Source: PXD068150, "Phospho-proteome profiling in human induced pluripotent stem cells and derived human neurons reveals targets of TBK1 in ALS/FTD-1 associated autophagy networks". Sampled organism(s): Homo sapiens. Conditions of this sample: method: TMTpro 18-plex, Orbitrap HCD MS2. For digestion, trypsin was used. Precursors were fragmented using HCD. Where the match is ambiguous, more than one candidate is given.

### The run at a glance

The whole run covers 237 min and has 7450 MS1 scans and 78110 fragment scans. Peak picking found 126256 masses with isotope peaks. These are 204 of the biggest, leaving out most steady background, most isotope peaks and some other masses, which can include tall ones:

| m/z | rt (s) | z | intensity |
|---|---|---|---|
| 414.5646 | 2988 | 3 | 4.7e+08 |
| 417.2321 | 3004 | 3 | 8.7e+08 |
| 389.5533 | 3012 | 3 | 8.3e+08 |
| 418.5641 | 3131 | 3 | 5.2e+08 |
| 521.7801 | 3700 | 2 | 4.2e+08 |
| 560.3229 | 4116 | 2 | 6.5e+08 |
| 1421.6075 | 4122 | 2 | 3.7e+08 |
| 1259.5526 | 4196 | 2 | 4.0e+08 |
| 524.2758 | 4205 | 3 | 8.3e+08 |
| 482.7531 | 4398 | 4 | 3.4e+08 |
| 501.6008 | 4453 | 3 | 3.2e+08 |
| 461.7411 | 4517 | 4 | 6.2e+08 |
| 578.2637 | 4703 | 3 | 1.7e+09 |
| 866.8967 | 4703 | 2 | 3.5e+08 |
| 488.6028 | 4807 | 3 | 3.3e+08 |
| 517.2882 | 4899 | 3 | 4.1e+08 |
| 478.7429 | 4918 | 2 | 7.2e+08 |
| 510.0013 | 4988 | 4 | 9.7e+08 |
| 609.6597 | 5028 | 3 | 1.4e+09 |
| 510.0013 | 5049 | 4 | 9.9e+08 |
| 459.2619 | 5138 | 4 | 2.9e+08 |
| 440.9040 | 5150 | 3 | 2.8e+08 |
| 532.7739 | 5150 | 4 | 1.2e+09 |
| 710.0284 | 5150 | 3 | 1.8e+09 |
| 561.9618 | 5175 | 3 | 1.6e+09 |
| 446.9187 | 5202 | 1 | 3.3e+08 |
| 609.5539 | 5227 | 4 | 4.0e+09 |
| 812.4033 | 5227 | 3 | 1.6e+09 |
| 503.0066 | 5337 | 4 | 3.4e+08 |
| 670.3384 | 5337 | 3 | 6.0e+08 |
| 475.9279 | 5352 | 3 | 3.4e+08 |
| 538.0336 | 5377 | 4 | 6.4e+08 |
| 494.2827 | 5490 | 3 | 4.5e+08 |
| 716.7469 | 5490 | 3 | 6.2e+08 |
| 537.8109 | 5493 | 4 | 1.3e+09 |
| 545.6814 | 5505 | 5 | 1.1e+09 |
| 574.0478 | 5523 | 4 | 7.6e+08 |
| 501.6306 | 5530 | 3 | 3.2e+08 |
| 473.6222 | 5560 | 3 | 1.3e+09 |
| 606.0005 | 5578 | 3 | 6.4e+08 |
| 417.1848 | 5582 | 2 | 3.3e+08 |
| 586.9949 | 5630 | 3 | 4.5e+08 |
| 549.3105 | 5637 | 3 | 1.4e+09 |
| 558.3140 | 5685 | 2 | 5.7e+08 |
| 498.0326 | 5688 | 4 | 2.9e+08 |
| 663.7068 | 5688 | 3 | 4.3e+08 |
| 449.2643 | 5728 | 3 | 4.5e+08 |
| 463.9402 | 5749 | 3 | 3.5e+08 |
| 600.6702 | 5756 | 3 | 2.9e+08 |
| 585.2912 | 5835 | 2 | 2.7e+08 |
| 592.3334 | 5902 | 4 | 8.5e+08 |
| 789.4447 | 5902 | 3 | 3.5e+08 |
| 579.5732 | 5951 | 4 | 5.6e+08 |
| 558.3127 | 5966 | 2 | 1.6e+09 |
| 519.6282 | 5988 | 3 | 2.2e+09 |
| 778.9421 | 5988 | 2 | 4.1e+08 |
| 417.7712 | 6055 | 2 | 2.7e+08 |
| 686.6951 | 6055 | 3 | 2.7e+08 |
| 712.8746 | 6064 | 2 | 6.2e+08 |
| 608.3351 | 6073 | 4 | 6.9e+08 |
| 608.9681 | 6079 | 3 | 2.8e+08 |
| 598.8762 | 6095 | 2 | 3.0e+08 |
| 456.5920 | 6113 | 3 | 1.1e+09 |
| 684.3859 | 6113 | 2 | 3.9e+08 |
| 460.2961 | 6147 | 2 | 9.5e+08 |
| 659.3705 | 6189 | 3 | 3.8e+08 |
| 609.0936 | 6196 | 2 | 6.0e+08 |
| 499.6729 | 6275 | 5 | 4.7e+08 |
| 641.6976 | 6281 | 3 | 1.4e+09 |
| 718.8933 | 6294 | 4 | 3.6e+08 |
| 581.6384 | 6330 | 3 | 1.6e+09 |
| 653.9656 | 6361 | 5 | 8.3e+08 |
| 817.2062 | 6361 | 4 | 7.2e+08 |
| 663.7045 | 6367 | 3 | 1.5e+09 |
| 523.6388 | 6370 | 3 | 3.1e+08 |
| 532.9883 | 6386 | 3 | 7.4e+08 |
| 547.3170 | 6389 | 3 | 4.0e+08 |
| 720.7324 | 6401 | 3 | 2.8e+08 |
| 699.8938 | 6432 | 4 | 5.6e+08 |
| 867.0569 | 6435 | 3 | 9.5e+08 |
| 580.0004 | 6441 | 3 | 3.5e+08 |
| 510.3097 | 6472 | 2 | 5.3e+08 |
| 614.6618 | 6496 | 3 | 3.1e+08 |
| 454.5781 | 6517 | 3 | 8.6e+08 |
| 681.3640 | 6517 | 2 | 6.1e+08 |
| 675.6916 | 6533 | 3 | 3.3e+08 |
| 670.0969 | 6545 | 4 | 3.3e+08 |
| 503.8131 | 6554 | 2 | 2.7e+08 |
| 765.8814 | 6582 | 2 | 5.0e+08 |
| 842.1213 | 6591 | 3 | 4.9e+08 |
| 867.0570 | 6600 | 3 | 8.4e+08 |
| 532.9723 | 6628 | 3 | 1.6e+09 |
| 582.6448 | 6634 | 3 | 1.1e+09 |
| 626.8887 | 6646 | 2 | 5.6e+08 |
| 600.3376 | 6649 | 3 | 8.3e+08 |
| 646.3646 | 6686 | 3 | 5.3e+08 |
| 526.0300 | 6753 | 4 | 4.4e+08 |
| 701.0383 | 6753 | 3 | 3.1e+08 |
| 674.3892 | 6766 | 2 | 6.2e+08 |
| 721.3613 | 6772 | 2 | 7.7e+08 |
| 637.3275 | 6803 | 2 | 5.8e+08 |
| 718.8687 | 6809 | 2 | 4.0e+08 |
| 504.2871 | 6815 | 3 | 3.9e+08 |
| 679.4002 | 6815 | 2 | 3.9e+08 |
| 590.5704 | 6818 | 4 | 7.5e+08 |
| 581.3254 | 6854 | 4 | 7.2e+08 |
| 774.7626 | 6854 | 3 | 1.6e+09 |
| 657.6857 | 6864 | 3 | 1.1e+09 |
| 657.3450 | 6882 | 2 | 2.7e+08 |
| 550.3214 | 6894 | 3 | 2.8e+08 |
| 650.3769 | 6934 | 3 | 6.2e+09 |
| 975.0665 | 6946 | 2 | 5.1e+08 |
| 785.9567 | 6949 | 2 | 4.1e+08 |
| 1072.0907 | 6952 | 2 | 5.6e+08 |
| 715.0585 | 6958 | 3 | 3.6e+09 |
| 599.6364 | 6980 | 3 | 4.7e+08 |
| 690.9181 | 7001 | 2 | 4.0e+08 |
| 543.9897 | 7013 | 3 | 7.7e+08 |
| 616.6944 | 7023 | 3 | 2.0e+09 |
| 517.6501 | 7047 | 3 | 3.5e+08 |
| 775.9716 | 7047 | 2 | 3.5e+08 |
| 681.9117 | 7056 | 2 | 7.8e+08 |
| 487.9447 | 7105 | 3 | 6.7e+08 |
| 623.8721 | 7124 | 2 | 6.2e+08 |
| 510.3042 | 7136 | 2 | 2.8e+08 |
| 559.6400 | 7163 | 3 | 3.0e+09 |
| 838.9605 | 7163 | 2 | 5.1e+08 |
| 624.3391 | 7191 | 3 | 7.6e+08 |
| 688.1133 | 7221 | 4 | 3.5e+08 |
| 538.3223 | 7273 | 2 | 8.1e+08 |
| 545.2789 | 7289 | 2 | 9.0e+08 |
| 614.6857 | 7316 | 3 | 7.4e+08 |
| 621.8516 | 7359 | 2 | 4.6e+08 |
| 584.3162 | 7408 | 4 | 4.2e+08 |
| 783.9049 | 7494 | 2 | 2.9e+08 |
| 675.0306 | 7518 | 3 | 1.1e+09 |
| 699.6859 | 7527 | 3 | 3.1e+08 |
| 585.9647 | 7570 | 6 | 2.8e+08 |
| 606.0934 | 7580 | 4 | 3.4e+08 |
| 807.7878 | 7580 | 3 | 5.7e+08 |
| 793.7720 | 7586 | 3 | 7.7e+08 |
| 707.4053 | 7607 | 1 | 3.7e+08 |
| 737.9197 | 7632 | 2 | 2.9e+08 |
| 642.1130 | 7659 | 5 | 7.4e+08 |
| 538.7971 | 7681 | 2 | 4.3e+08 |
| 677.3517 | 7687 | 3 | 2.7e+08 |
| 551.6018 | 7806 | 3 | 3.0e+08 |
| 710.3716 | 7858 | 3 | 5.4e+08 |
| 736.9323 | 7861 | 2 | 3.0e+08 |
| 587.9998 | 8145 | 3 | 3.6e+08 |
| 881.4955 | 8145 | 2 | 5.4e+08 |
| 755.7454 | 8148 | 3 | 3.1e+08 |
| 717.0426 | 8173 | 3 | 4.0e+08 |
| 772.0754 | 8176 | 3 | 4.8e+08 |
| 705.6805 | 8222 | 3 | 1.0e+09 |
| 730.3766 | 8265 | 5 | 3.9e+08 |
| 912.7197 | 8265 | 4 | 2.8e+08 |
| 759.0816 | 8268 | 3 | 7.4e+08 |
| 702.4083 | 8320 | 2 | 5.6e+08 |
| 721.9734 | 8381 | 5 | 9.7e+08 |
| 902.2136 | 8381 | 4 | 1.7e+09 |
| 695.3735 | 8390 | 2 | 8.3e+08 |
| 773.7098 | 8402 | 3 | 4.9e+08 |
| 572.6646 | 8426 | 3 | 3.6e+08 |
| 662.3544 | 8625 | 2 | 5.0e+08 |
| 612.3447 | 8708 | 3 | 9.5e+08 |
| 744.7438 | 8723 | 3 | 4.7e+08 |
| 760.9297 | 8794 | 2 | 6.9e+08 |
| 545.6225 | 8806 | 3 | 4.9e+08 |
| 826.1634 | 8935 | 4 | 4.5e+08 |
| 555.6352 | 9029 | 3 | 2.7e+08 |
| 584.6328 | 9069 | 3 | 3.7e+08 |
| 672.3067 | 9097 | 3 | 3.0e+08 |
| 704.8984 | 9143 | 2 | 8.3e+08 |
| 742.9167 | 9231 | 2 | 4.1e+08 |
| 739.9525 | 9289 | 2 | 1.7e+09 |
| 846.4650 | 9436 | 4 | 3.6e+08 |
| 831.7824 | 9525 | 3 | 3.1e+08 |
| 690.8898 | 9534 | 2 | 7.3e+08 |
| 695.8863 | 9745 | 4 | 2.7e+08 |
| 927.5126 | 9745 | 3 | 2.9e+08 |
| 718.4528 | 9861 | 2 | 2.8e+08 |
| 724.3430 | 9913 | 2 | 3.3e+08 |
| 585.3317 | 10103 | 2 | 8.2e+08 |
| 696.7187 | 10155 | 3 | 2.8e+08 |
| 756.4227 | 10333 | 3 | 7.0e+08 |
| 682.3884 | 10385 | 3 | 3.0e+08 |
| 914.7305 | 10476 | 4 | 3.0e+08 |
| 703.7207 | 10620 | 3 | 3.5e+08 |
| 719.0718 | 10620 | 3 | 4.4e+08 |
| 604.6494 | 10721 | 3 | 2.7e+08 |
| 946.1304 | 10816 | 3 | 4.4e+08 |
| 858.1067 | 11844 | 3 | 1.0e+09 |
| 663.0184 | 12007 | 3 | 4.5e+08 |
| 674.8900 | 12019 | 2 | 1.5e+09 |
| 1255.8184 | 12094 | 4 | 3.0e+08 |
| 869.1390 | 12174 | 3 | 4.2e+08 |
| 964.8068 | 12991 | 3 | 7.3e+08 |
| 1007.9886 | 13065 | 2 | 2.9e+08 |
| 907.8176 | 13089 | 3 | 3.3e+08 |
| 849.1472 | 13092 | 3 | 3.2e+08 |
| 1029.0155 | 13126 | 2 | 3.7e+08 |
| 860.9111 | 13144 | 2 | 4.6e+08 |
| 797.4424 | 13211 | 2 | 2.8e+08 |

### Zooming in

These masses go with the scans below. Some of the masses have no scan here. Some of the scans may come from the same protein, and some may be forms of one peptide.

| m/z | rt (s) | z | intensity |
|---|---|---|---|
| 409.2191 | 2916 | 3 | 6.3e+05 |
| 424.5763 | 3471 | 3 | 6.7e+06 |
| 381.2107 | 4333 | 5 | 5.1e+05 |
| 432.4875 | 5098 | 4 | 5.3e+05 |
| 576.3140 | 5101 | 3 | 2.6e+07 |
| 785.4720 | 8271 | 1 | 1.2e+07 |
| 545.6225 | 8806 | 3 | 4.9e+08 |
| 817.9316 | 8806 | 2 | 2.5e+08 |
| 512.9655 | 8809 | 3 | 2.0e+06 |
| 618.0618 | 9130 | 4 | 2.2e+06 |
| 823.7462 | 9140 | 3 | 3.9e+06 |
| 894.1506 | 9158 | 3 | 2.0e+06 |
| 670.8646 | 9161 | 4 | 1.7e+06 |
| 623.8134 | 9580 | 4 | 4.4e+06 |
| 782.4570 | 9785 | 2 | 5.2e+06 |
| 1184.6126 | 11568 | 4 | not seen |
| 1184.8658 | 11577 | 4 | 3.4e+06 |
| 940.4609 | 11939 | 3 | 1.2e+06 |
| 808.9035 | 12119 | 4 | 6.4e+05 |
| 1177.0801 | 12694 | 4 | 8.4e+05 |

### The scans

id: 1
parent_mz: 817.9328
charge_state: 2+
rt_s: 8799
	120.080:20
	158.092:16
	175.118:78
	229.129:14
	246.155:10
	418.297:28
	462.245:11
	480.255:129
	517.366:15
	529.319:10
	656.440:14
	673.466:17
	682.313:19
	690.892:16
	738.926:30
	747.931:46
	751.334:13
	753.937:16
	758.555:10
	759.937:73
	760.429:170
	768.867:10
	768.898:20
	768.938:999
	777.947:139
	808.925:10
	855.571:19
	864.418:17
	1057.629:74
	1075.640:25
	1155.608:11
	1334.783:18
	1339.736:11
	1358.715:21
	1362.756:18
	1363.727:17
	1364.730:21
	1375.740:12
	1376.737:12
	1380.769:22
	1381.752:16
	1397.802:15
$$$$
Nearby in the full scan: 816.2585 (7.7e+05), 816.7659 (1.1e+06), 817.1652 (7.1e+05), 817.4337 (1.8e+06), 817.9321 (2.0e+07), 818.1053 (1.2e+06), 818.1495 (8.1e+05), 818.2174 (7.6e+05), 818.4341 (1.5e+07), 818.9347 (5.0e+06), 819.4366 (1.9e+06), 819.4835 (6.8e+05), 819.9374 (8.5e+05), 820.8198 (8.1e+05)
Assignment: [+304.2071]-LVRLS[+79.9663]SDSFAR
Confidence: near certain
From: Bcl-2-like protein 12 (BCL2L12, Q9HB09)
Interpreted peaks: {"175.118": "y1", "246.155": "y2", "480.255": "y4", "682.313": "y6", "418.297": "b1", "517.366": "b2", "673.466": "b3", "1155.608": "b7", "158.092": "y1-NH3", "229.129": "y2-NH3", "462.245": "y4-H2O", "751.334": "y7-H3PO4", "864.418": "y8-H3PO4", "656.440": "b3-NH3", "855.571": "b5-H3PO4", "1057.629": "b7-H3PO4", "529.319": "b7-H3PO4²⁺", "1362.756": "b10-H3PO4", "768.938": "prec-H3PO4²⁺", "808.925": "prec-H2O²⁺", "120.080": "immonium F"}

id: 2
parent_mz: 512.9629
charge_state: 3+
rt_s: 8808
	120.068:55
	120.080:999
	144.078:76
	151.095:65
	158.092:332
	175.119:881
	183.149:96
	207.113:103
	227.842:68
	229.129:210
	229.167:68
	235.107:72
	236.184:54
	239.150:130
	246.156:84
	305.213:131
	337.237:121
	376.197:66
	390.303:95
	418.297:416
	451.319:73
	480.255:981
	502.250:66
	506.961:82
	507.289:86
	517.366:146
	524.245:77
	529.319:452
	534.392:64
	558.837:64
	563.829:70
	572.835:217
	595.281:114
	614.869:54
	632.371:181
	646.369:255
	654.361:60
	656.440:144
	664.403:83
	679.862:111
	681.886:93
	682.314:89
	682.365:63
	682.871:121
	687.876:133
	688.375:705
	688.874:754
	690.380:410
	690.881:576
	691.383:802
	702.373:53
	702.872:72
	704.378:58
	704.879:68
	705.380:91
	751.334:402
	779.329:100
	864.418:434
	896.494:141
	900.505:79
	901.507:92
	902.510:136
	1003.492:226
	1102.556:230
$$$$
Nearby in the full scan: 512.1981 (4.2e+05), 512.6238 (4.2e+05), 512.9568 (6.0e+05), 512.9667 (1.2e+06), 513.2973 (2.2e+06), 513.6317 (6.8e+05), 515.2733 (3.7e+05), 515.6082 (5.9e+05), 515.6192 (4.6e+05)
Relative to scan 1, the neutral mass is about 97.98 Da lighter. Shared peaks include that scan's b1, b2, y1, y2, y4 and y6.
Assignment: [+304.2071]-LVRLS[-18.0106]SDSFAR
Confidence: very likely
From: Bcl-2-like protein 12 (BCL2L12, Q9HB09)
Interpreted peaks: {"175.119": "y1", "246.156": "y2", "480.255": "y4", "595.281": "y5", "682.314": "y6", "751.334": "y7", "864.418": "y8", "418.297": "b1", "517.366": "b2", "337.237": "b3²⁺", "529.319": "b7²⁺", "572.835": "b8²⁺", "646.369": "b9²⁺", "681.886": "b10²⁺", "158.092": "y1-NH3", "229.129": "y2-NH3", "376.197": "y3-NH3", "1003.492": "y9-NH3", "502.250": "y9-NH3²⁺", "1102.556": "y10-NH3", "656.440": "b3-NH3", "563.829": "b8-H2O²⁺", "390.303": "a1", "506.961": "prec-H2O³⁺", "507.289": "prec-NH3³⁺", "207.113": "internal SF-CO", "235.107": "internal SF", "120.080": "immonium F", "305.213": "tag ion"}

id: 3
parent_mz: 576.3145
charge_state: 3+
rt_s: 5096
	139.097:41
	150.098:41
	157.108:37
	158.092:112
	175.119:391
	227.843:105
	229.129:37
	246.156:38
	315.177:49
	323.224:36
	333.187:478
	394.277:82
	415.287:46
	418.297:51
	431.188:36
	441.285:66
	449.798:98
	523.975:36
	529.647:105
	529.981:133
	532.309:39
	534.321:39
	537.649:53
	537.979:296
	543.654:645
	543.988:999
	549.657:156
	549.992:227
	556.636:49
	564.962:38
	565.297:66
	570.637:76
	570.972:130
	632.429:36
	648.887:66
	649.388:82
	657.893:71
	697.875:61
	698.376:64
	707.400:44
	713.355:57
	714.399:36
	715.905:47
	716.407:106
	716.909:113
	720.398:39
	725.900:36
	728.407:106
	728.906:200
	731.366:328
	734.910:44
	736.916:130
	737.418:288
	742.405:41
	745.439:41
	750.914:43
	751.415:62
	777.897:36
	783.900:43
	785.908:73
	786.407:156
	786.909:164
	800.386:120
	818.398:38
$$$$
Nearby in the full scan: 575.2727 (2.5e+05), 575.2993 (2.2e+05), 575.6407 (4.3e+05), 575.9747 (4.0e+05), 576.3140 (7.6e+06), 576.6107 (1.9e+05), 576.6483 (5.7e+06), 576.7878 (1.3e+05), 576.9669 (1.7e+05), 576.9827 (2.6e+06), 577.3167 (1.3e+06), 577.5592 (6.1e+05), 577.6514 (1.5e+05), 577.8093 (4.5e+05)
Assignment: [+304.2071]-LVRRS[+79.9663]PSVDSAR
Confidence: near certain
From: Splicing regulator ARVCF (ARVCF, O00192)
Interpreted peaks: {"175.119": "y1", "246.156": "y2", "333.187": "y3", "731.366": "y7", "418.297": "b1", "415.287": "b4²⁺", "697.875": "b9²⁺", "157.108": "y1-H2O", "158.092": "y1-NH3", "229.129": "y2-NH3", "315.177": "y3-H2O", "431.188": "y4-NH3", "713.355": "y7-H2O", "800.386": "y8-H3PO4", "449.798": "b5-H3PO4²⁺", "648.887": "b9-H3PO4²⁺", "543.654": "prec-H3PO4³⁺", "570.637": "prec-NH3³⁺", "543.988": "prec-H3PO4³⁺ iso1", "570.972": "prec-NH3³⁺ iso1", "649.388": "b9-H3PO4²⁺ iso1", "698.376": "b9²⁺ iso1"}

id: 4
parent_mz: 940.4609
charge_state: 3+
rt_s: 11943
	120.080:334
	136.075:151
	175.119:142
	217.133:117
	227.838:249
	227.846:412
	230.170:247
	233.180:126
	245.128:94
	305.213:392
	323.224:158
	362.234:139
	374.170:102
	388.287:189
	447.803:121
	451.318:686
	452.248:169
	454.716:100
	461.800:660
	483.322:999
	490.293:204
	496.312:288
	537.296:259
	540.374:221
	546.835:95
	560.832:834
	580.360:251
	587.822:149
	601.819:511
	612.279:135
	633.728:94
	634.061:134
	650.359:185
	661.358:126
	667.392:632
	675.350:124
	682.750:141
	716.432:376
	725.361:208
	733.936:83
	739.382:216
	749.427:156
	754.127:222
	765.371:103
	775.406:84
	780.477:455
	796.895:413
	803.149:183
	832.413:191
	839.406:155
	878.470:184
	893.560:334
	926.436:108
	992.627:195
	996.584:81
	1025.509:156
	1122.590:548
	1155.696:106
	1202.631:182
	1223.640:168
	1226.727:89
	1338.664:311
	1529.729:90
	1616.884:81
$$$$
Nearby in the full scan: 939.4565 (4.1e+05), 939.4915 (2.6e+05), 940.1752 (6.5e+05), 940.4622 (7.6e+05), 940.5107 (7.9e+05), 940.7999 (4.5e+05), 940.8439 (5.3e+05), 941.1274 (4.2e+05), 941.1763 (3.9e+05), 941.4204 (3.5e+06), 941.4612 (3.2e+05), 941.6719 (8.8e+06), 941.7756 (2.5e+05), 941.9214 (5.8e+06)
Assignment: [+304.2071]-M[+15.9949]C[+57.0215]INSVGNGDIDTPFEVSQFLR
Confidence: near certain
From: Translin-associated protein X (TSNAX, Q99598)
Interpreted peaks: {"175.119": "y1", "650.359": "y5", "749.427": "y6", "878.470": "y7", "1122.590": "y9", "1223.640": "y10", "1338.664": "y11", "452.248": "b1", "612.279": "b2", "725.361": "b3", "839.406": "b4", "926.436": "b5", "1025.509": "b6", "775.406": "b4-CH4SO", "120.080": "immonium F", "305.213": "tag ion"}

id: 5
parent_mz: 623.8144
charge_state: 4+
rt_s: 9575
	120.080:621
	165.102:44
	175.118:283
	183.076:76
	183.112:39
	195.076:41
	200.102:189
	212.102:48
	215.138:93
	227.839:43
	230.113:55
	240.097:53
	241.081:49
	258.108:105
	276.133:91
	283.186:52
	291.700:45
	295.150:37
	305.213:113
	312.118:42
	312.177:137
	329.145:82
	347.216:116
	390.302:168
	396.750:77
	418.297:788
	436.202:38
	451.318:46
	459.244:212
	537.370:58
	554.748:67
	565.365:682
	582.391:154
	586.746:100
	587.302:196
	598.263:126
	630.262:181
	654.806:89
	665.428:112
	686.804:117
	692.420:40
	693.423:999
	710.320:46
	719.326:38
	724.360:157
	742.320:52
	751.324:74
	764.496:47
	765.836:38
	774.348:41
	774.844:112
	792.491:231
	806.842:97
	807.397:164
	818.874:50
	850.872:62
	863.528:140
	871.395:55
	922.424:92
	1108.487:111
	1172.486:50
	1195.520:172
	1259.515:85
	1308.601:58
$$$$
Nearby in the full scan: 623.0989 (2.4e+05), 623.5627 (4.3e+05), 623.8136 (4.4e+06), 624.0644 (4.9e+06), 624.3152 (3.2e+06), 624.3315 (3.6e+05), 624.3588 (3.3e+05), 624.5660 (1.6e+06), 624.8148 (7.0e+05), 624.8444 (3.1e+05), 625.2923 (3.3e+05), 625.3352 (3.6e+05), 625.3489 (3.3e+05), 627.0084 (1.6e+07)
Assignment: [+304.2071]-IFQVAQELSGEDM[+15.9949]HQFHR
Confidence: near certain
From: Translin-associated protein X (TSNAX, Q99598)
Interpreted peaks: {"175.118": "y1", "312.177": "y2", "459.244": "y3", "587.302": "y4", "724.360": "y5", "871.395": "y6", "436.202": "y6²⁺", "1172.486": "y9", "586.746": "y9²⁺", "1259.515": "y10", "630.262": "y10²⁺", "686.804": "y11²⁺", "751.324": "y12²⁺", "850.872": "y14²⁺", "418.297": "b1", "565.365": "b2", "693.423": "b3", "792.491": "b4", "863.528": "b5", "295.150": "y2-NH3", "807.397": "y6-CH4SO", "922.424": "y7-CH4SO", "1108.487": "y9-CH4SO", "554.748": "y9-CH4SO²⁺", "1195.520": "y10-CH4SO", "598.263": "y10-CH4SO²⁺", "1308.601": "y11-CH4SO", "654.806": "y11-CH4SO²⁺", "719.326": "y12-CH4SO²⁺", "742.320": "y12-H2O²⁺", "806.842": "y13-NH3²⁺", "818.874": "y14-CH4SO²⁺", "390.302": "a1", "537.370": "a2", "665.428": "a3", "764.496": "a4", "200.102": "internal AQ", "230.113": "internal QE-CO", "240.097": "internal QE-H2O", "258.108": "internal QE", "276.133": "internal FQ", "329.145": "internal AQE", "120.080": "immonium F", "305.213": "tag ion"}

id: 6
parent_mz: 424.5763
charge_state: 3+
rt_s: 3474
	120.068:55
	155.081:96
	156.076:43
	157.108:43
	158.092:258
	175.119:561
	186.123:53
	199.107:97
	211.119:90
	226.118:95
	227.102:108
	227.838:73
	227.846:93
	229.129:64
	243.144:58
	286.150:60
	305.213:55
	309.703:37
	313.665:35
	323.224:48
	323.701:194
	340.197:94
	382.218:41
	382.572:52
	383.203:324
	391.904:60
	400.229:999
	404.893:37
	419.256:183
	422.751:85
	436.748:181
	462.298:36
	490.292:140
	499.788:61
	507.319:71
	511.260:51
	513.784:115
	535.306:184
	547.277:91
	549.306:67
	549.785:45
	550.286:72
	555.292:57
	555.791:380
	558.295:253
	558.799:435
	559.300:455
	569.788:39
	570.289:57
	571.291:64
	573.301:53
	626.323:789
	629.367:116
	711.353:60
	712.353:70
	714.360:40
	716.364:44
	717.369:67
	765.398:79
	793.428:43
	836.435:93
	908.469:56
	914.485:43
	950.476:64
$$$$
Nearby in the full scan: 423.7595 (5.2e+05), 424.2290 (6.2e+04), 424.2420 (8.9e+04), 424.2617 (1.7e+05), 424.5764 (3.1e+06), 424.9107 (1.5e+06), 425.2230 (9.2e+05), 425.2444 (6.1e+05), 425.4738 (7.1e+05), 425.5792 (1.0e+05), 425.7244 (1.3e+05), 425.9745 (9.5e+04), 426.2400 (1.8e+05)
Assignment: [+304.2071]-NARPEPGAR
Confidence: near certain
From: Isoform 3 of Seipin (BSCL2, Q96G97-4)
Interpreted peaks: {"175.119": "y1", "400.229": "y4", "626.323": "y6", "313.665": "y6²⁺", "419.256": "b1", "490.292": "b2", "323.701": "b3²⁺", "436.748": "b5²⁺", "513.784": "b7²⁺", "549.306": "b8²⁺", "157.108": "y1-H2O", "158.092": "y1-NH3", "229.129": "y2-NH3", "286.150": "y3-NH3", "382.218": "y4-H2O", "383.203": "y4-NH3", "511.260": "y5-H2O", "765.398": "y7-NH3", "836.435": "y8-NH3", "629.367": "b3-NH3", "462.298": "a2", "155.081": "internal PG", "199.107": "internal PE-CO", "226.118": "internal PGA", "227.102": "internal PE", "305.213": "tag ion"}

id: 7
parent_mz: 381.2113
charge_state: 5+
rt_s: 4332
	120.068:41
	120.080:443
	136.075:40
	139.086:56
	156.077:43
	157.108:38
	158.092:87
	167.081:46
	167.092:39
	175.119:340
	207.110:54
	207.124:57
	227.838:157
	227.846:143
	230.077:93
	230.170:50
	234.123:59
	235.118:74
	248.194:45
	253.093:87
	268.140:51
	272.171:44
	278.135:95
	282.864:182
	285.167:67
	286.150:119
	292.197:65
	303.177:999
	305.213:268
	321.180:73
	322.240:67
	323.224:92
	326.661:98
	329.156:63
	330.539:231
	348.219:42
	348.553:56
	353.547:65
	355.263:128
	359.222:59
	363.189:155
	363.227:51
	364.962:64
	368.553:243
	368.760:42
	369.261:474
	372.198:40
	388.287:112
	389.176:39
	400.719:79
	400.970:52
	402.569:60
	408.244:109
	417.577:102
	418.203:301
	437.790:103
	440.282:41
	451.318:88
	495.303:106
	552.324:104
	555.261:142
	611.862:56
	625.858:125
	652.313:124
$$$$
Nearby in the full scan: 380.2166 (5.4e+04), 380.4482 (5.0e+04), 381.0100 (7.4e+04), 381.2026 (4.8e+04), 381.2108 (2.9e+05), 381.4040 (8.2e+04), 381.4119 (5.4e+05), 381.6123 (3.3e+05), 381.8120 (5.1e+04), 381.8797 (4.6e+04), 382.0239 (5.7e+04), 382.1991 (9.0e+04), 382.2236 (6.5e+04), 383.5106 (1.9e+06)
Assignment: [+304.2071]-K[+304.2071]HDNFPHN[+0.9840]QR
Confidence: near certain
From: Translin-associated protein X (TSNAX, Q99598)
Interpreted peaks: {"175.119": "y1", "303.177": "y2", "418.203": "y3", "555.261": "y4", "278.135": "y4²⁺", "652.313": "y5", "326.661": "y5²⁺", "389.176": "y9³⁺", "369.261": "b1²⁺", "437.790": "b2²⁺", "292.197": "b2³⁺", "495.303": "b3²⁺", "330.539": "b3³⁺", "552.324": "b4²⁺", "368.553": "b4³⁺", "625.858": "b5²⁺", "417.577": "b5³⁺", "157.108": "y1-H2O", "158.092": "y1-NH3", "285.167": "y2-H2O", "286.150": "y2-NH3", "207.124": "internal PH-CO", "230.077": "internal DN", "235.118": "internal PH", "253.093": "internal HD", "120.080": "immonium F", "305.213": "tag ion"}

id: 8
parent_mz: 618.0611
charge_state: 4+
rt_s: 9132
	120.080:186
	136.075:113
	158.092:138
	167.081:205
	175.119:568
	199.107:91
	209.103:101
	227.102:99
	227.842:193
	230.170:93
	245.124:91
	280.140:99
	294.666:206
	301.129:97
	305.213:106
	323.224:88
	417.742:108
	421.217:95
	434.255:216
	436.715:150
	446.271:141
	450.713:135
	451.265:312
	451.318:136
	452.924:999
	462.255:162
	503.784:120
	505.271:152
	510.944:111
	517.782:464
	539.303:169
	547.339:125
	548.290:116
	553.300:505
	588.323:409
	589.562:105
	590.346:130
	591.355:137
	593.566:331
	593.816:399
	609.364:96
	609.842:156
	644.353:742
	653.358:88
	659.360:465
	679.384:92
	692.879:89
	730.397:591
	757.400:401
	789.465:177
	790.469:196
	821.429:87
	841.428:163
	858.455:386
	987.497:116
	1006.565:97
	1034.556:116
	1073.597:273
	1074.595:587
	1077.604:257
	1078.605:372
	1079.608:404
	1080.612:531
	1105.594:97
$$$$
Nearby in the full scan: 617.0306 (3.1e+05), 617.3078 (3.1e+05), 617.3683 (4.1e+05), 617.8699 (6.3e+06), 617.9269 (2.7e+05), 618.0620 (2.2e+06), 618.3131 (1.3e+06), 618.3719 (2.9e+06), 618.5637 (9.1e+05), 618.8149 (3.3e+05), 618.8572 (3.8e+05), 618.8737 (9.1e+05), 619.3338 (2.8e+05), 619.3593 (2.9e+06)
Assignment: [+304.2071]-RFPEAEALS[+79.9663]PEQAAHYLR
Confidence: near certain
From: DNA excision repair protein ERCC-6-like (ERCC6L, Q2NKX8)
Interpreted peaks: {"175.119": "y1", "451.265": "y3", "588.323": "y4", "294.666": "y4²⁺", "659.360": "y5", "730.397": "y6", "858.455": "y7", "987.497": "y8", "417.742": "b4²⁺", "1034.556": "b6", "517.782": "b6²⁺", "1105.594": "b7", "553.300": "b7²⁺", "609.842": "b8²⁺", "158.092": "y1-NH3", "841.428": "y7-NH3", "421.217": "y7-NH3²⁺", "591.355": "b2-NH3", "644.353": "b9-H3PO4²⁺", "692.879": "b10-H3PO4²⁺", "757.400": "b11-H3PO4²⁺", "821.429": "b12-H3PO4²⁺", "1006.565": "a6", "1077.604": "a7", "593.566": "prec-H3PO4⁴⁺", "199.107": "internal PE-CO", "209.103": "internal AH", "227.102": "internal PE", "280.140": "internal AAH", "301.129": "internal HY", "120.080": "immonium F", "136.075": "immonium Y", "305.213": "tag ion", "593.816": "prec-H3PO4⁴⁺ iso1"}

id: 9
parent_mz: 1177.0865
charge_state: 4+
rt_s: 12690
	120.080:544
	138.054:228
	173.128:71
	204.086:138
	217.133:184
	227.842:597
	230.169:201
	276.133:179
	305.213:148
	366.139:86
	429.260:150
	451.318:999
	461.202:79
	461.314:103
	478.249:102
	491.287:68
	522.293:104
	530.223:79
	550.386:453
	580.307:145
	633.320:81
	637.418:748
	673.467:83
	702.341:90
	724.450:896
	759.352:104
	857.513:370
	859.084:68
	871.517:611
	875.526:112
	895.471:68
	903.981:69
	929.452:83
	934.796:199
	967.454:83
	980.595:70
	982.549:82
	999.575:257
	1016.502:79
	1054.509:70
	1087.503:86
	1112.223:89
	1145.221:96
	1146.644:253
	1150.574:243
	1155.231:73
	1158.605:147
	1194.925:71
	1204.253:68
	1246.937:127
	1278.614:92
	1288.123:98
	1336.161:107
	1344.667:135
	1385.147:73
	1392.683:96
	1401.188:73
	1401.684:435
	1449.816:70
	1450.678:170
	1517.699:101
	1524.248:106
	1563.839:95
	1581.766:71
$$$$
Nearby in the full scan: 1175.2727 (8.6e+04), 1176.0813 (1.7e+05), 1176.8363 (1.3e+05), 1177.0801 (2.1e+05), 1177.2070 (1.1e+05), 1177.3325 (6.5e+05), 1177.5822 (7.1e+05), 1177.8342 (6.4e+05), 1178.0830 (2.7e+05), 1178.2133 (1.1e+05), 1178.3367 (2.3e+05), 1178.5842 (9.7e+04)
Assignment: [+304.2071]-RIVS[+79.9663]DGEDEDDSFK[+304.2071]DTSSINPFNTSLFQFSSVK[+304.2071] with an M+1 precursor
Confidence: likely
From: DNA excision repair protein ERCC-6-like (ERCC6L, Q2NKX8), if the peptide is right
Interpreted peaks: {"451.318": "y1", "550.386": "y2", "637.418": "y3", "724.450": "y4", "871.517": "y5", "999.575": "y6", "1146.644": "y7", "461.314": "b1", "673.467": "b3", "478.249": "b5²⁺", "982.549": "y6-NH3", "491.287": "y6-H2O²⁺", "857.513": "b5-H3PO4", "429.260": "b5-H3PO4²⁺", "522.293": "b7-H3PO4²⁺", "1158.605": "b8-H3PO4", "1517.699": "b11-H3PO4", "759.352": "b11-H3PO4²⁺", "1401.188": "b20-H3PO4²⁺", "276.133": "internal FQ", "120.080": "immonium F", "305.213": "tag ion", "1401.684": "b20-H3PO4²⁺ iso1"}

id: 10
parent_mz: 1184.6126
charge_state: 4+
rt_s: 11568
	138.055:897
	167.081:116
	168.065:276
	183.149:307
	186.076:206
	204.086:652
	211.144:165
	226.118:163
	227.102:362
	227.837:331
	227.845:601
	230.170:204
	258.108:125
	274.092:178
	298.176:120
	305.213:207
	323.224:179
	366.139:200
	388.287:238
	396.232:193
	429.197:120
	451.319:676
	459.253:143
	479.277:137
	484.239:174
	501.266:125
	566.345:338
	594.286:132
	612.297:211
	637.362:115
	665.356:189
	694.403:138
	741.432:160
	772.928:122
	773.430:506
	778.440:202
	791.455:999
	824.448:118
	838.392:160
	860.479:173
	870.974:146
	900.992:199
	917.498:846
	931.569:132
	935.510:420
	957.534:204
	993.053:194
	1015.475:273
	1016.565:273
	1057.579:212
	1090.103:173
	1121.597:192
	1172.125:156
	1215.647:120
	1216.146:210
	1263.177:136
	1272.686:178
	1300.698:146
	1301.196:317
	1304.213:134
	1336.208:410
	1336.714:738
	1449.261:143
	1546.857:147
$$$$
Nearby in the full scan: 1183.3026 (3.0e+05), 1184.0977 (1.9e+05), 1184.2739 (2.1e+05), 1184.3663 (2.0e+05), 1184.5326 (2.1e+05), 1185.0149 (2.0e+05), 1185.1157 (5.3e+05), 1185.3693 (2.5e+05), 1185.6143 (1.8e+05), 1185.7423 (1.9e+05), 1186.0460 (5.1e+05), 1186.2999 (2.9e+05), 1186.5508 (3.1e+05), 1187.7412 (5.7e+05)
Assignment: [+304.2071]-SSWLM[+15.9949]TSK[+304.2071]PSALAQETSLGAPEPLSGEQLVGS[+79.9663]PQDK[+304.2071]
Confidence: near certain
From: DNA excision repair protein ERCC-6-like (ERCC6L, Q2NKX8)
Interpreted peaks: {"451.319": "y1", "566.345": "y2", "694.403": "y3", "791.455": "y4", "396.232": "y4²⁺", "1015.475": "y6", "479.277": "b2", "665.356": "b3", "778.440": "b4", "773.430": "b8²⁺", "900.992": "b11²⁺", "957.534": "b12²⁺", "993.053": "b13²⁺", "1121.597": "b15²⁺", "1172.125": "b16²⁺", "1215.647": "b17²⁺", "1300.698": "b19²⁺", "1336.208": "b20²⁺", "1449.261": "b22²⁺", "860.479": "y5-H3PO4", "917.498": "y6-H3PO4", "459.253": "y6-H3PO4²⁺", "1016.565": "y7-H3PO4", "870.974": "y14-H3PO4²⁺", "1263.177": "b18-H2O²⁺", "637.362": "a3", "183.149": "internal PL-CO", "211.144": "internal PL", "226.118": "internal PQ", "227.102": "internal PE", "258.108": "internal QE", "298.176": "internal PLS", "484.239": "internal PLSGE", "612.297": "internal PLSGEQ", "305.213": "tag ion", "1216.146": "b17²⁺ iso1", "1301.196": "b19²⁺ iso1", "1336.714": "b20²⁺ iso1"}

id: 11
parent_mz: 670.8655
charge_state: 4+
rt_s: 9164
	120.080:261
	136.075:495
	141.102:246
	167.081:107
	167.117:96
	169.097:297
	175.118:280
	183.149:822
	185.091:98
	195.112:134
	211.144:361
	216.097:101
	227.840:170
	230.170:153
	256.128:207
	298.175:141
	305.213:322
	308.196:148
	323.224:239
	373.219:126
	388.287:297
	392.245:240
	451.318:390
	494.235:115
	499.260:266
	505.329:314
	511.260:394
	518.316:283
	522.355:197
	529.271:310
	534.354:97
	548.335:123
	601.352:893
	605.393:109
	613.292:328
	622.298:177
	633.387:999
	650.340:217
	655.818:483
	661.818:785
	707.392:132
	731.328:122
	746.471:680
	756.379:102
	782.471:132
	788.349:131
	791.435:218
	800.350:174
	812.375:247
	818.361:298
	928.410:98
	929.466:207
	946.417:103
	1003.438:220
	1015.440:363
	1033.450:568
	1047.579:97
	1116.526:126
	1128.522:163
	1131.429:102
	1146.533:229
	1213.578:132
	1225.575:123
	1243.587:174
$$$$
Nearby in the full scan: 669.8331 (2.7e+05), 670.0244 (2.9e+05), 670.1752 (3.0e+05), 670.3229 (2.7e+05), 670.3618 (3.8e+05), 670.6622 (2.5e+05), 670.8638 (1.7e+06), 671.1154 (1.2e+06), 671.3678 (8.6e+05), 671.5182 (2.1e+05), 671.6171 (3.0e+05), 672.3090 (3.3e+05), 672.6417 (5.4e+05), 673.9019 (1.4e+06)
Assignment: [+304.2071]-SLQLPASPAPDPS[+79.9663]PRPAYK[+304.2071]
Confidence: near certain
From: Pleckstrin homology domain-containing family A member 6 (PLEKHA6, Q9Y2H5)
Interpreted peaks: {"451.318": "y1", "782.471": "y4", "518.316": "y6²⁺", "650.340": "y8²⁺", "756.379": "y10²⁺", "392.245": "b1", "505.329": "b2", "633.387": "b3", "746.471": "b4", "601.352": "y8-H3PO4²⁺", "707.392": "y10-H3PO4²⁺", "791.435": "y12-H3PO4²⁺", "605.393": "a3", "256.128": "internal PAS", "136.075": "immonium Y", "305.213": "tag ion"}

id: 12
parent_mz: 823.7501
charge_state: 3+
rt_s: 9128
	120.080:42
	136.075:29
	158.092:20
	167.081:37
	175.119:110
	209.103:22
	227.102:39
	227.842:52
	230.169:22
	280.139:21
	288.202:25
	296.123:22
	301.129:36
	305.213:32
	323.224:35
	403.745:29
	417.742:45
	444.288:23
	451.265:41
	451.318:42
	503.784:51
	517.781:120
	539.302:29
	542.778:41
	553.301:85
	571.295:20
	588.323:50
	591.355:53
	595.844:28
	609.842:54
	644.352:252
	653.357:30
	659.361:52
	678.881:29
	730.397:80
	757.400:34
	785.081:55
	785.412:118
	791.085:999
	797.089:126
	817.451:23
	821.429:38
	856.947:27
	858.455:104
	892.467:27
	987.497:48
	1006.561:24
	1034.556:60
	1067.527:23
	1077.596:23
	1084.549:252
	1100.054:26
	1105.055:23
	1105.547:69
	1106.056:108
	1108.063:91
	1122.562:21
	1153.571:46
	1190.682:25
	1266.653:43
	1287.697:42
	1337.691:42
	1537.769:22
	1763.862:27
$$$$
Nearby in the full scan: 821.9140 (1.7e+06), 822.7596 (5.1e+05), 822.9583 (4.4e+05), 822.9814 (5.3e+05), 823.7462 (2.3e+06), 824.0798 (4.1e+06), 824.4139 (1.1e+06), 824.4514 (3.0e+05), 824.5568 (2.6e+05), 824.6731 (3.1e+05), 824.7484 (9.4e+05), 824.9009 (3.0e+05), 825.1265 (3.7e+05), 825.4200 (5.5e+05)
The same neutral mass as scan 8, at another charge and at about the same time. The peaks in common include scan 8's b8²⁺, y1, y3, y4, y5, y6, y7 and y8.
Assignment: [+304.2071]-RFPEAEALS[+79.9663]PEQAAHYLR
Confidence: near certain
From: DNA excision repair protein ERCC-6-like (ERCC6L, Q2NKX8)
Interpreted peaks: {"175.119": "y1", "288.202": "y2", "451.265": "y3", "588.323": "y4", "659.361": "y5", "730.397": "y6", "858.455": "y7", "987.497": "y8", "1084.549": "y9", "542.778": "y9²⁺", "417.742": "b4²⁺", "1034.556": "b6", "517.781": "b6²⁺", "553.301": "b7²⁺", "609.842": "b8²⁺", "158.092": "y1-NH3", "571.295": "y4-NH3", "1067.527": "y9-NH3", "1153.571": "y10-H3PO4", "1266.653": "y11-H3PO4", "1337.691": "y12-H3PO4", "1537.769": "y14-H3PO4", "1763.862": "y16-H3PO4", "591.355": "b2-NH3", "817.451": "b4-NH3", "1287.697": "b9-H3PO4", "644.352": "b9-H3PO4²⁺", "757.400": "b11-H3PO4²⁺", "821.429": "b12-H3PO4²⁺", "856.947": "b13-H3PO4²⁺", "892.467": "b14-H3PO4²⁺", "1006.561": "a6", "791.085": "prec-H3PO4³⁺", "209.103": "internal AH", "227.102": "internal PE", "280.139": "internal AAH", "301.129": "internal HY", "120.080": "immonium F", "136.075": "immonium Y", "305.213": "tag ion"}

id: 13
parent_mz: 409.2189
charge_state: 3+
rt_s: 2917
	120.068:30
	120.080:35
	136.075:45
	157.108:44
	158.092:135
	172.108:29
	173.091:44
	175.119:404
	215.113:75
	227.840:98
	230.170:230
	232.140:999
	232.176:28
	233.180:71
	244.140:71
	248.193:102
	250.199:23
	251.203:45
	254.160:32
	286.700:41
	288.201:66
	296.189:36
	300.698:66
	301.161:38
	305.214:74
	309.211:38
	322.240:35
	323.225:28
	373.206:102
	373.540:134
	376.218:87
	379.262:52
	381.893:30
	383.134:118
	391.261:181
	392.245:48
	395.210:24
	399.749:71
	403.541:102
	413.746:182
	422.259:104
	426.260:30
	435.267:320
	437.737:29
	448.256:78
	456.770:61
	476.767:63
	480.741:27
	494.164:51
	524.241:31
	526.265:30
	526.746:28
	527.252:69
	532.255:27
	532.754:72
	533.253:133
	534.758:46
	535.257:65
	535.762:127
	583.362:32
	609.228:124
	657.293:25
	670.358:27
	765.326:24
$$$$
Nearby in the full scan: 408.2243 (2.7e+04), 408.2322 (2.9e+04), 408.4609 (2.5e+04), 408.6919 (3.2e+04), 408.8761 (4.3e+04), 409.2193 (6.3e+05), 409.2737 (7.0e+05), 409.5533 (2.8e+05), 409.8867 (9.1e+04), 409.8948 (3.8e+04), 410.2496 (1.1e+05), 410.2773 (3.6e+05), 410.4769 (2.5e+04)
Assignment: [+304.2071]-RRPEC[+47.9847]GR
Confidence: very likely
From: Splicing regulator ARVCF (ARVCF, O00192)
Interpreted peaks: {"175.119": "y1", "232.140": "y2", "383.134": "y3", "609.228": "y5", "765.326": "y6", "309.211": "b2²⁺", "422.259": "b4²⁺", "526.265": "b6²⁺", "157.108": "y1-H2O", "158.092": "y1-NH3", "215.113": "y2-NH3", "494.164": "y4-H2O", "300.698": "b2-NH3²⁺", "413.746": "b4-NH3²⁺", "403.541": "prec-NH3³⁺", "254.160": "internal RP", "305.214": "tag ion"}

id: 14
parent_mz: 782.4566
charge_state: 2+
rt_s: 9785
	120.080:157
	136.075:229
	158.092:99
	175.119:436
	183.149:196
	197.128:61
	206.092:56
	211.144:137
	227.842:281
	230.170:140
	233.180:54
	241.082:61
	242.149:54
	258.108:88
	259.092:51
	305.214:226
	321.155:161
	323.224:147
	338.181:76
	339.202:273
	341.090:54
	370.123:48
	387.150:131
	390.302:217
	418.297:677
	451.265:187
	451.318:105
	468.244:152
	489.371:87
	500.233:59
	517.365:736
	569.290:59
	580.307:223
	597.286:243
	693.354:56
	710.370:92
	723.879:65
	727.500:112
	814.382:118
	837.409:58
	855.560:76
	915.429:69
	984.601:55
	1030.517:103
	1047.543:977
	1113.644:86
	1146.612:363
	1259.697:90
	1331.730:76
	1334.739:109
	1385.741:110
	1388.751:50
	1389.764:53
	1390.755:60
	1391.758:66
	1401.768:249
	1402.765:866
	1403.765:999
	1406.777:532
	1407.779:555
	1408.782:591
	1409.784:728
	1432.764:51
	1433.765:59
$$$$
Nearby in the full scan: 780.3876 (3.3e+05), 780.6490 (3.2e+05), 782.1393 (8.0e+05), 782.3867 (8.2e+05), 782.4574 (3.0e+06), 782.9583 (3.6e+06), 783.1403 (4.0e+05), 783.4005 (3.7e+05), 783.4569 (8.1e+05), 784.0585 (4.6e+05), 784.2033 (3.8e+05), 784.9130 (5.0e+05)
Assignment: [+304.2071]-LVPLQEEIYR
Confidence: near certain
From: DNA excision repair protein ERCC-6-like (ERCC6L, Q2NKX8)
Interpreted peaks: {"175.119": "y1", "338.181": "y2", "451.265": "y3", "580.307": "y4", "837.409": "y6", "1047.543": "y8", "1146.612": "y9", "418.297": "b1", "517.365": "b2", "727.500": "b4", "855.560": "b5", "984.601": "b6", "1113.644": "b7", "158.092": "y1-NH3", "321.155": "y2-NH3", "1030.517": "y8-NH3", "390.302": "a1", "489.371": "a2", "339.202": "internal PLQ", "387.150": "internal QEE", "468.244": "internal PLQE", "500.233": "internal LQEE", "597.286": "internal PLQEE", "710.370": "internal PLQEEI", "136.075": "immonium Y", "305.214": "tag ion"}

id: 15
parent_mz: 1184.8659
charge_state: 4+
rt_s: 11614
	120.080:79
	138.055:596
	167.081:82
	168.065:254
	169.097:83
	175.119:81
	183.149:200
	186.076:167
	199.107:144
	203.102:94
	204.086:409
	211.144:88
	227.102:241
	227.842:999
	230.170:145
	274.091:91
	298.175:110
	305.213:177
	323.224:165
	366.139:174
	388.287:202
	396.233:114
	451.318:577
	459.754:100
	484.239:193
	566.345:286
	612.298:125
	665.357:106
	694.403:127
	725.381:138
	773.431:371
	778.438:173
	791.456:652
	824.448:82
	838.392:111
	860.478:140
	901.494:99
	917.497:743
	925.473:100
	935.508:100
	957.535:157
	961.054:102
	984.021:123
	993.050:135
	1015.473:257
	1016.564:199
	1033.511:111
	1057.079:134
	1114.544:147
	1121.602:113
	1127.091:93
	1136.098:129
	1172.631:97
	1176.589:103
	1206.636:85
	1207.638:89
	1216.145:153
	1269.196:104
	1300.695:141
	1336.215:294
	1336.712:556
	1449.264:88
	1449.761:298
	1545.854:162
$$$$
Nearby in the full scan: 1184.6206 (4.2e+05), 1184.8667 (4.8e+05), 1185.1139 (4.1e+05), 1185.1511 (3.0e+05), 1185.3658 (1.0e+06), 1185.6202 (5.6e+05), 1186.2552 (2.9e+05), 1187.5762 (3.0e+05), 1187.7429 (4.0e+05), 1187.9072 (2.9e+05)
Assignment: [+304.2071]-SSWLM[+15.9949]TSK[+304.2071]PSALAQETSLGAPEPLSGEQLVGS[+79.9663]PQDK[+304.2071] with an M+1 precursor
Confidence: near certain
From: DNA excision repair protein ERCC-6-like (ERCC6L, Q2NKX8)
Interpreted peaks: {"451.318": "y1", "566.345": "y2", "694.403": "y3", "791.456": "y4", "396.233": "y4²⁺", "1015.473": "y6", "1114.544": "y7", "665.357": "b3", "778.438": "b4", "925.473": "b5", "1545.854": "b8", "773.431": "b8²⁺", "957.535": "b12²⁺", "993.050": "b13²⁺", "1057.079": "b14²⁺", "1121.602": "b15²⁺", "1300.695": "b19²⁺", "1336.215": "b20²⁺", "1449.264": "b22²⁺", "860.478": "y5-H3PO4", "917.497": "y6-H3PO4", "1016.564": "y7-H3PO4", "984.021": "y16-H3PO4²⁺", "1206.636": "b17-H2O²⁺", "169.097": "internal AP", "183.149": "internal PL-CO", "199.107": "internal PE-CO", "211.144": "internal PL", "227.102": "internal PE", "298.175": "internal PLS", "484.239": "internal PLSGE", "612.298": "internal PLSGEQ", "305.213": "tag ion", "1336.712": "b20²⁺ iso1", "1449.761": "b22²⁺ iso1"}

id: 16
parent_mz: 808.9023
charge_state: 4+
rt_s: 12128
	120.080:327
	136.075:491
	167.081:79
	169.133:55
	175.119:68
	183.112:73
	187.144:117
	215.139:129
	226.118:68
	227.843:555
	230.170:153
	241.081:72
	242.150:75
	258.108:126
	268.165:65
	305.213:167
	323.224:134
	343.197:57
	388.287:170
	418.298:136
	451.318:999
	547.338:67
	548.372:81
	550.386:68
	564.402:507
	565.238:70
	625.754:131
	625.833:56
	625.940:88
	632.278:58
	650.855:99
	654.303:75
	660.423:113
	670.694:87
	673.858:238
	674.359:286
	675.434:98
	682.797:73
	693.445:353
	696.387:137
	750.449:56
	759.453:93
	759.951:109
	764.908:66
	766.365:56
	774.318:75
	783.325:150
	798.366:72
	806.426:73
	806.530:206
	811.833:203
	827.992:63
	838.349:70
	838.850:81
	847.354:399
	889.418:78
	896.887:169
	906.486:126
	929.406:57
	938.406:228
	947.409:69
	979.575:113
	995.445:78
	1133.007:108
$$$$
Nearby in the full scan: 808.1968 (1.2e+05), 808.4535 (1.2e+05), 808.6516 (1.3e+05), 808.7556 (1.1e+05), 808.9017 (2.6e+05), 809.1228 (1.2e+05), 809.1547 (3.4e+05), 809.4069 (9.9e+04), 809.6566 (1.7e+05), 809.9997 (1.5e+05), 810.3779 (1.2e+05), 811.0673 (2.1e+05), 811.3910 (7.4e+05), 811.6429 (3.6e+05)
Assignment: [+304.2071]-ARSM[+15.9949]DS[+79.9663]SDLSDGAVTLQEYLELK[+304.2071]
Confidence: long shot
Other possibilities: [+304.2071]-ARSM[+15.9949]DSS[+79.9663]DLSDGAVTLQEYLELK[+304.2071] [long shot]; [+304.2071]-ARS[+79.9663]M[+15.9949]DSSDLSDGAVTLQEYLELK[+304.2071] [long shot]
The site of the modification is ambiguous.
From: ARF GTPase-activating protein GIT1 (GIT1, Q9Y2X7)
Interpreted peaks, taking the likeliest candidate: {"451.318": "y1", "564.402": "y2", "693.445": "y3", "806.530": "y4", "654.303": "y20⁴⁺", "625.754": "b8²⁺", "783.325": "b11²⁺", "811.833": "b12²⁺", "847.354": "b13²⁺", "896.887": "b14²⁺", "947.409": "b15²⁺", "675.434": "y3-H2O", "774.318": "b11-H2O²⁺", "798.366": "b13-H3PO4²⁺", "838.349": "b13-H2O²⁺", "938.406": "b15-H2O²⁺", "995.445": "b16-NH3²⁺", "187.144": "internal TL-CO", "215.139": "internal TL", "242.150": "internal LQ", "258.108": "internal QE", "343.197": "internal TLQ", "136.075": "immonium Y", "305.213": "tag ion", "838.850": "b13-H2O²⁺ iso1"}

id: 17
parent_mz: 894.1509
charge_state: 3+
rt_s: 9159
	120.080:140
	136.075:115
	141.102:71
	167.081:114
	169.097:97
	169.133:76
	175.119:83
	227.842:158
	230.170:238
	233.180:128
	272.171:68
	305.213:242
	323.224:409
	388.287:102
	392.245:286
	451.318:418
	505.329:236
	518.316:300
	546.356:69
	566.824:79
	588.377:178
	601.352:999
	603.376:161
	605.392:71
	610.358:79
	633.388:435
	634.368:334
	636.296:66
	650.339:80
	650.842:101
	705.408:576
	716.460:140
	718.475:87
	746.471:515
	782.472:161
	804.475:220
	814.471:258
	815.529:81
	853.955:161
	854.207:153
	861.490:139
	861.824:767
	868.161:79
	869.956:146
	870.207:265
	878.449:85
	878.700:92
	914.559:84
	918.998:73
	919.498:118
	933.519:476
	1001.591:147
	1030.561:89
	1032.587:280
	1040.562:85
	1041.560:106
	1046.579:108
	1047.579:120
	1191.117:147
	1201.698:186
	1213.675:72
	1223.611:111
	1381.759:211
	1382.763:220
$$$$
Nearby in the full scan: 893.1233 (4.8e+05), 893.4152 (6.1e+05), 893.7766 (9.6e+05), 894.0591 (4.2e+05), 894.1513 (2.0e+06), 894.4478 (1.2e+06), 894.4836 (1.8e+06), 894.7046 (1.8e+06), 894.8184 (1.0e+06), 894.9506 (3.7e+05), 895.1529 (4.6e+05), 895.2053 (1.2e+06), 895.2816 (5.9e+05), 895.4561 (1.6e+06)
Same neutral mass as scan 11, in a different charge state and at about the same time. Shared peaks include that scan's b1, b2, b3, b4, y1, y4, y6²⁺ and y8²⁺.
Assignment: [+304.2071]-SLQLPASPAPDPS[+79.9663]PRPAYK[+304.2071]
Confidence: near certain
From: Pleckstrin homology domain-containing family A member 6 (PLEKHA6, Q9Y2H5)
Interpreted peaks: {"451.318": "y1", "782.472": "y4", "518.316": "y6²⁺", "650.339": "y8²⁺", "392.245": "b1", "505.329": "b2", "633.388": "b3", "746.471": "b4", "914.559": "b6", "1001.591": "b7", "1381.759": "b11", "1201.698": "y8-H3PO4", "601.352": "y8-H3PO4²⁺", "918.998": "y15-H3PO4²⁺", "605.392": "a3", "718.475": "a4", "861.490": "prec-H3PO4³⁺", "136.075": "immonium Y", "305.213": "tag ion", "650.842": "y8²⁺ iso1", "919.498": "y15-H3PO4²⁺ iso1", "1382.763": "b11 iso1"}

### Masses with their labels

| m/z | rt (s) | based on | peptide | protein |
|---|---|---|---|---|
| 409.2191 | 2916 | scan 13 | [+304.2071]-RRPEC[+47.9847]GR | ARVCF |
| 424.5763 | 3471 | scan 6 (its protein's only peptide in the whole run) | [+304.2071]-NARPEPGAR | BSCL2 (rests on one peptide) |
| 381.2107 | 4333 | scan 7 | [+304.2071]-K[+304.2071]HDNFPHN[+0.9840]QR | TSNAX |
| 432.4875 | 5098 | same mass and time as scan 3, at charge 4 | [+304.2071]-LVRRS[+79.9663]PSVDSAR | ARVCF |
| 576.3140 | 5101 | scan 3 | [+304.2071]-LVRRS[+79.9663]PSVDSAR | ARVCF |
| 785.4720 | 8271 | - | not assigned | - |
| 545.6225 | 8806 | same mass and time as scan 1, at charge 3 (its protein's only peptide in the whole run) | [+304.2071]-LVRLS[+79.9663]SDSFAR | BCL2L12 (rests on one peptide) |
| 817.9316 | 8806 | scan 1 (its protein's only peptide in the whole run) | [+304.2071]-LVRLS[+79.9663]SDSFAR | BCL2L12 (rests on one peptide) |
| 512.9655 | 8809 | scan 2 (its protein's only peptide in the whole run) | [+304.2071]-LVRLS[-18.0106]SDSFAR | BCL2L12 (rests on one peptide) |
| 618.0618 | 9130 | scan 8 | [+304.2071]-RFPEAEALS[+79.9663]PEQAAHYLR | ERCC6L |
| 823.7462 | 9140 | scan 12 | [+304.2071]-RFPEAEALS[+79.9663]PEQAAHYLR | ERCC6L |
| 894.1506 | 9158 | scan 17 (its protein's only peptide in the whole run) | [+304.2071]-SLQLPASPAPDPS[+79.9663]PRPAYK[+304.2071] | PLEKHA6 (rests on one peptide) |
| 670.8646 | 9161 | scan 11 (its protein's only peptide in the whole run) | [+304.2071]-SLQLPASPAPDPS[+79.9663]PRPAYK[+304.2071] | PLEKHA6 (rests on one peptide) |
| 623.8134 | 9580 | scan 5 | [+304.2071]-IFQVAQELSGEDM[+15.9949]HQFHR | TSNAX |
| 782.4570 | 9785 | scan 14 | [+304.2071]-LVPLQEEIYR | ERCC6L |
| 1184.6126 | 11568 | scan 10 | [+304.2071]-SSWLM[+15.9949]TSK[+304.2071]PSALAQETSLGAPEPLSGEQLVGS[+79.9663]PQDK[+304.2071] | ERCC6L |
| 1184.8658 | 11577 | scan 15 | [+304.2071]-SSWLM[+15.9949]TSK[+304.2071]PSALAQETSLGAPEPLSGEQLVGS[+79.9663]PQDK[+304.2071] with an M+1 precursor | ERCC6L |
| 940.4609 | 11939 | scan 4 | [+304.2071]-M[+15.9949]C[+57.0215]INSVGNGDIDTPFEVSQFLR | TSNAX |
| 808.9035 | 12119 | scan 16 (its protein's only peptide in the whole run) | [+304.2071]-ARSM[+15.9949]DS[+79.9663]SDLSDGAVTLQEYLELK[+304.2071] (site uncertain) | GIT1 (rests on one peptide) |
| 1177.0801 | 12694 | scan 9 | [+304.2071]-RIVS[+79.9663]DGEDEDDSFK[+304.2071]DTSSINPFNTSLFQFSSVK[+304.2071] with an M+1 precursor (uncertain) | ERCC6L, if the peptide is right |

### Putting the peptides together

- Scans 3 and 13: 2 peptides of Splicing regulator ARVCF (ARVCF, O00192). These scans cover residues 288-294 and 339-350 of its 962 residues.
- Scans 4, 5 and 7: 3 peptides of Translin-associated protein X (TSNAX, Q99598). These scans cover residues 14-23, 101-118 and 201-222 of its 290 residues.
- Scans 8, 10, 12, 14 and 15: 3 peptides of DNA excision repair protein ERCC-6-like (ERCC6L, Q2NKX8). These scans cover residues 6-23, 373-382 and 1157-1192 of its 1250 residues. Scan 9 may belong here too.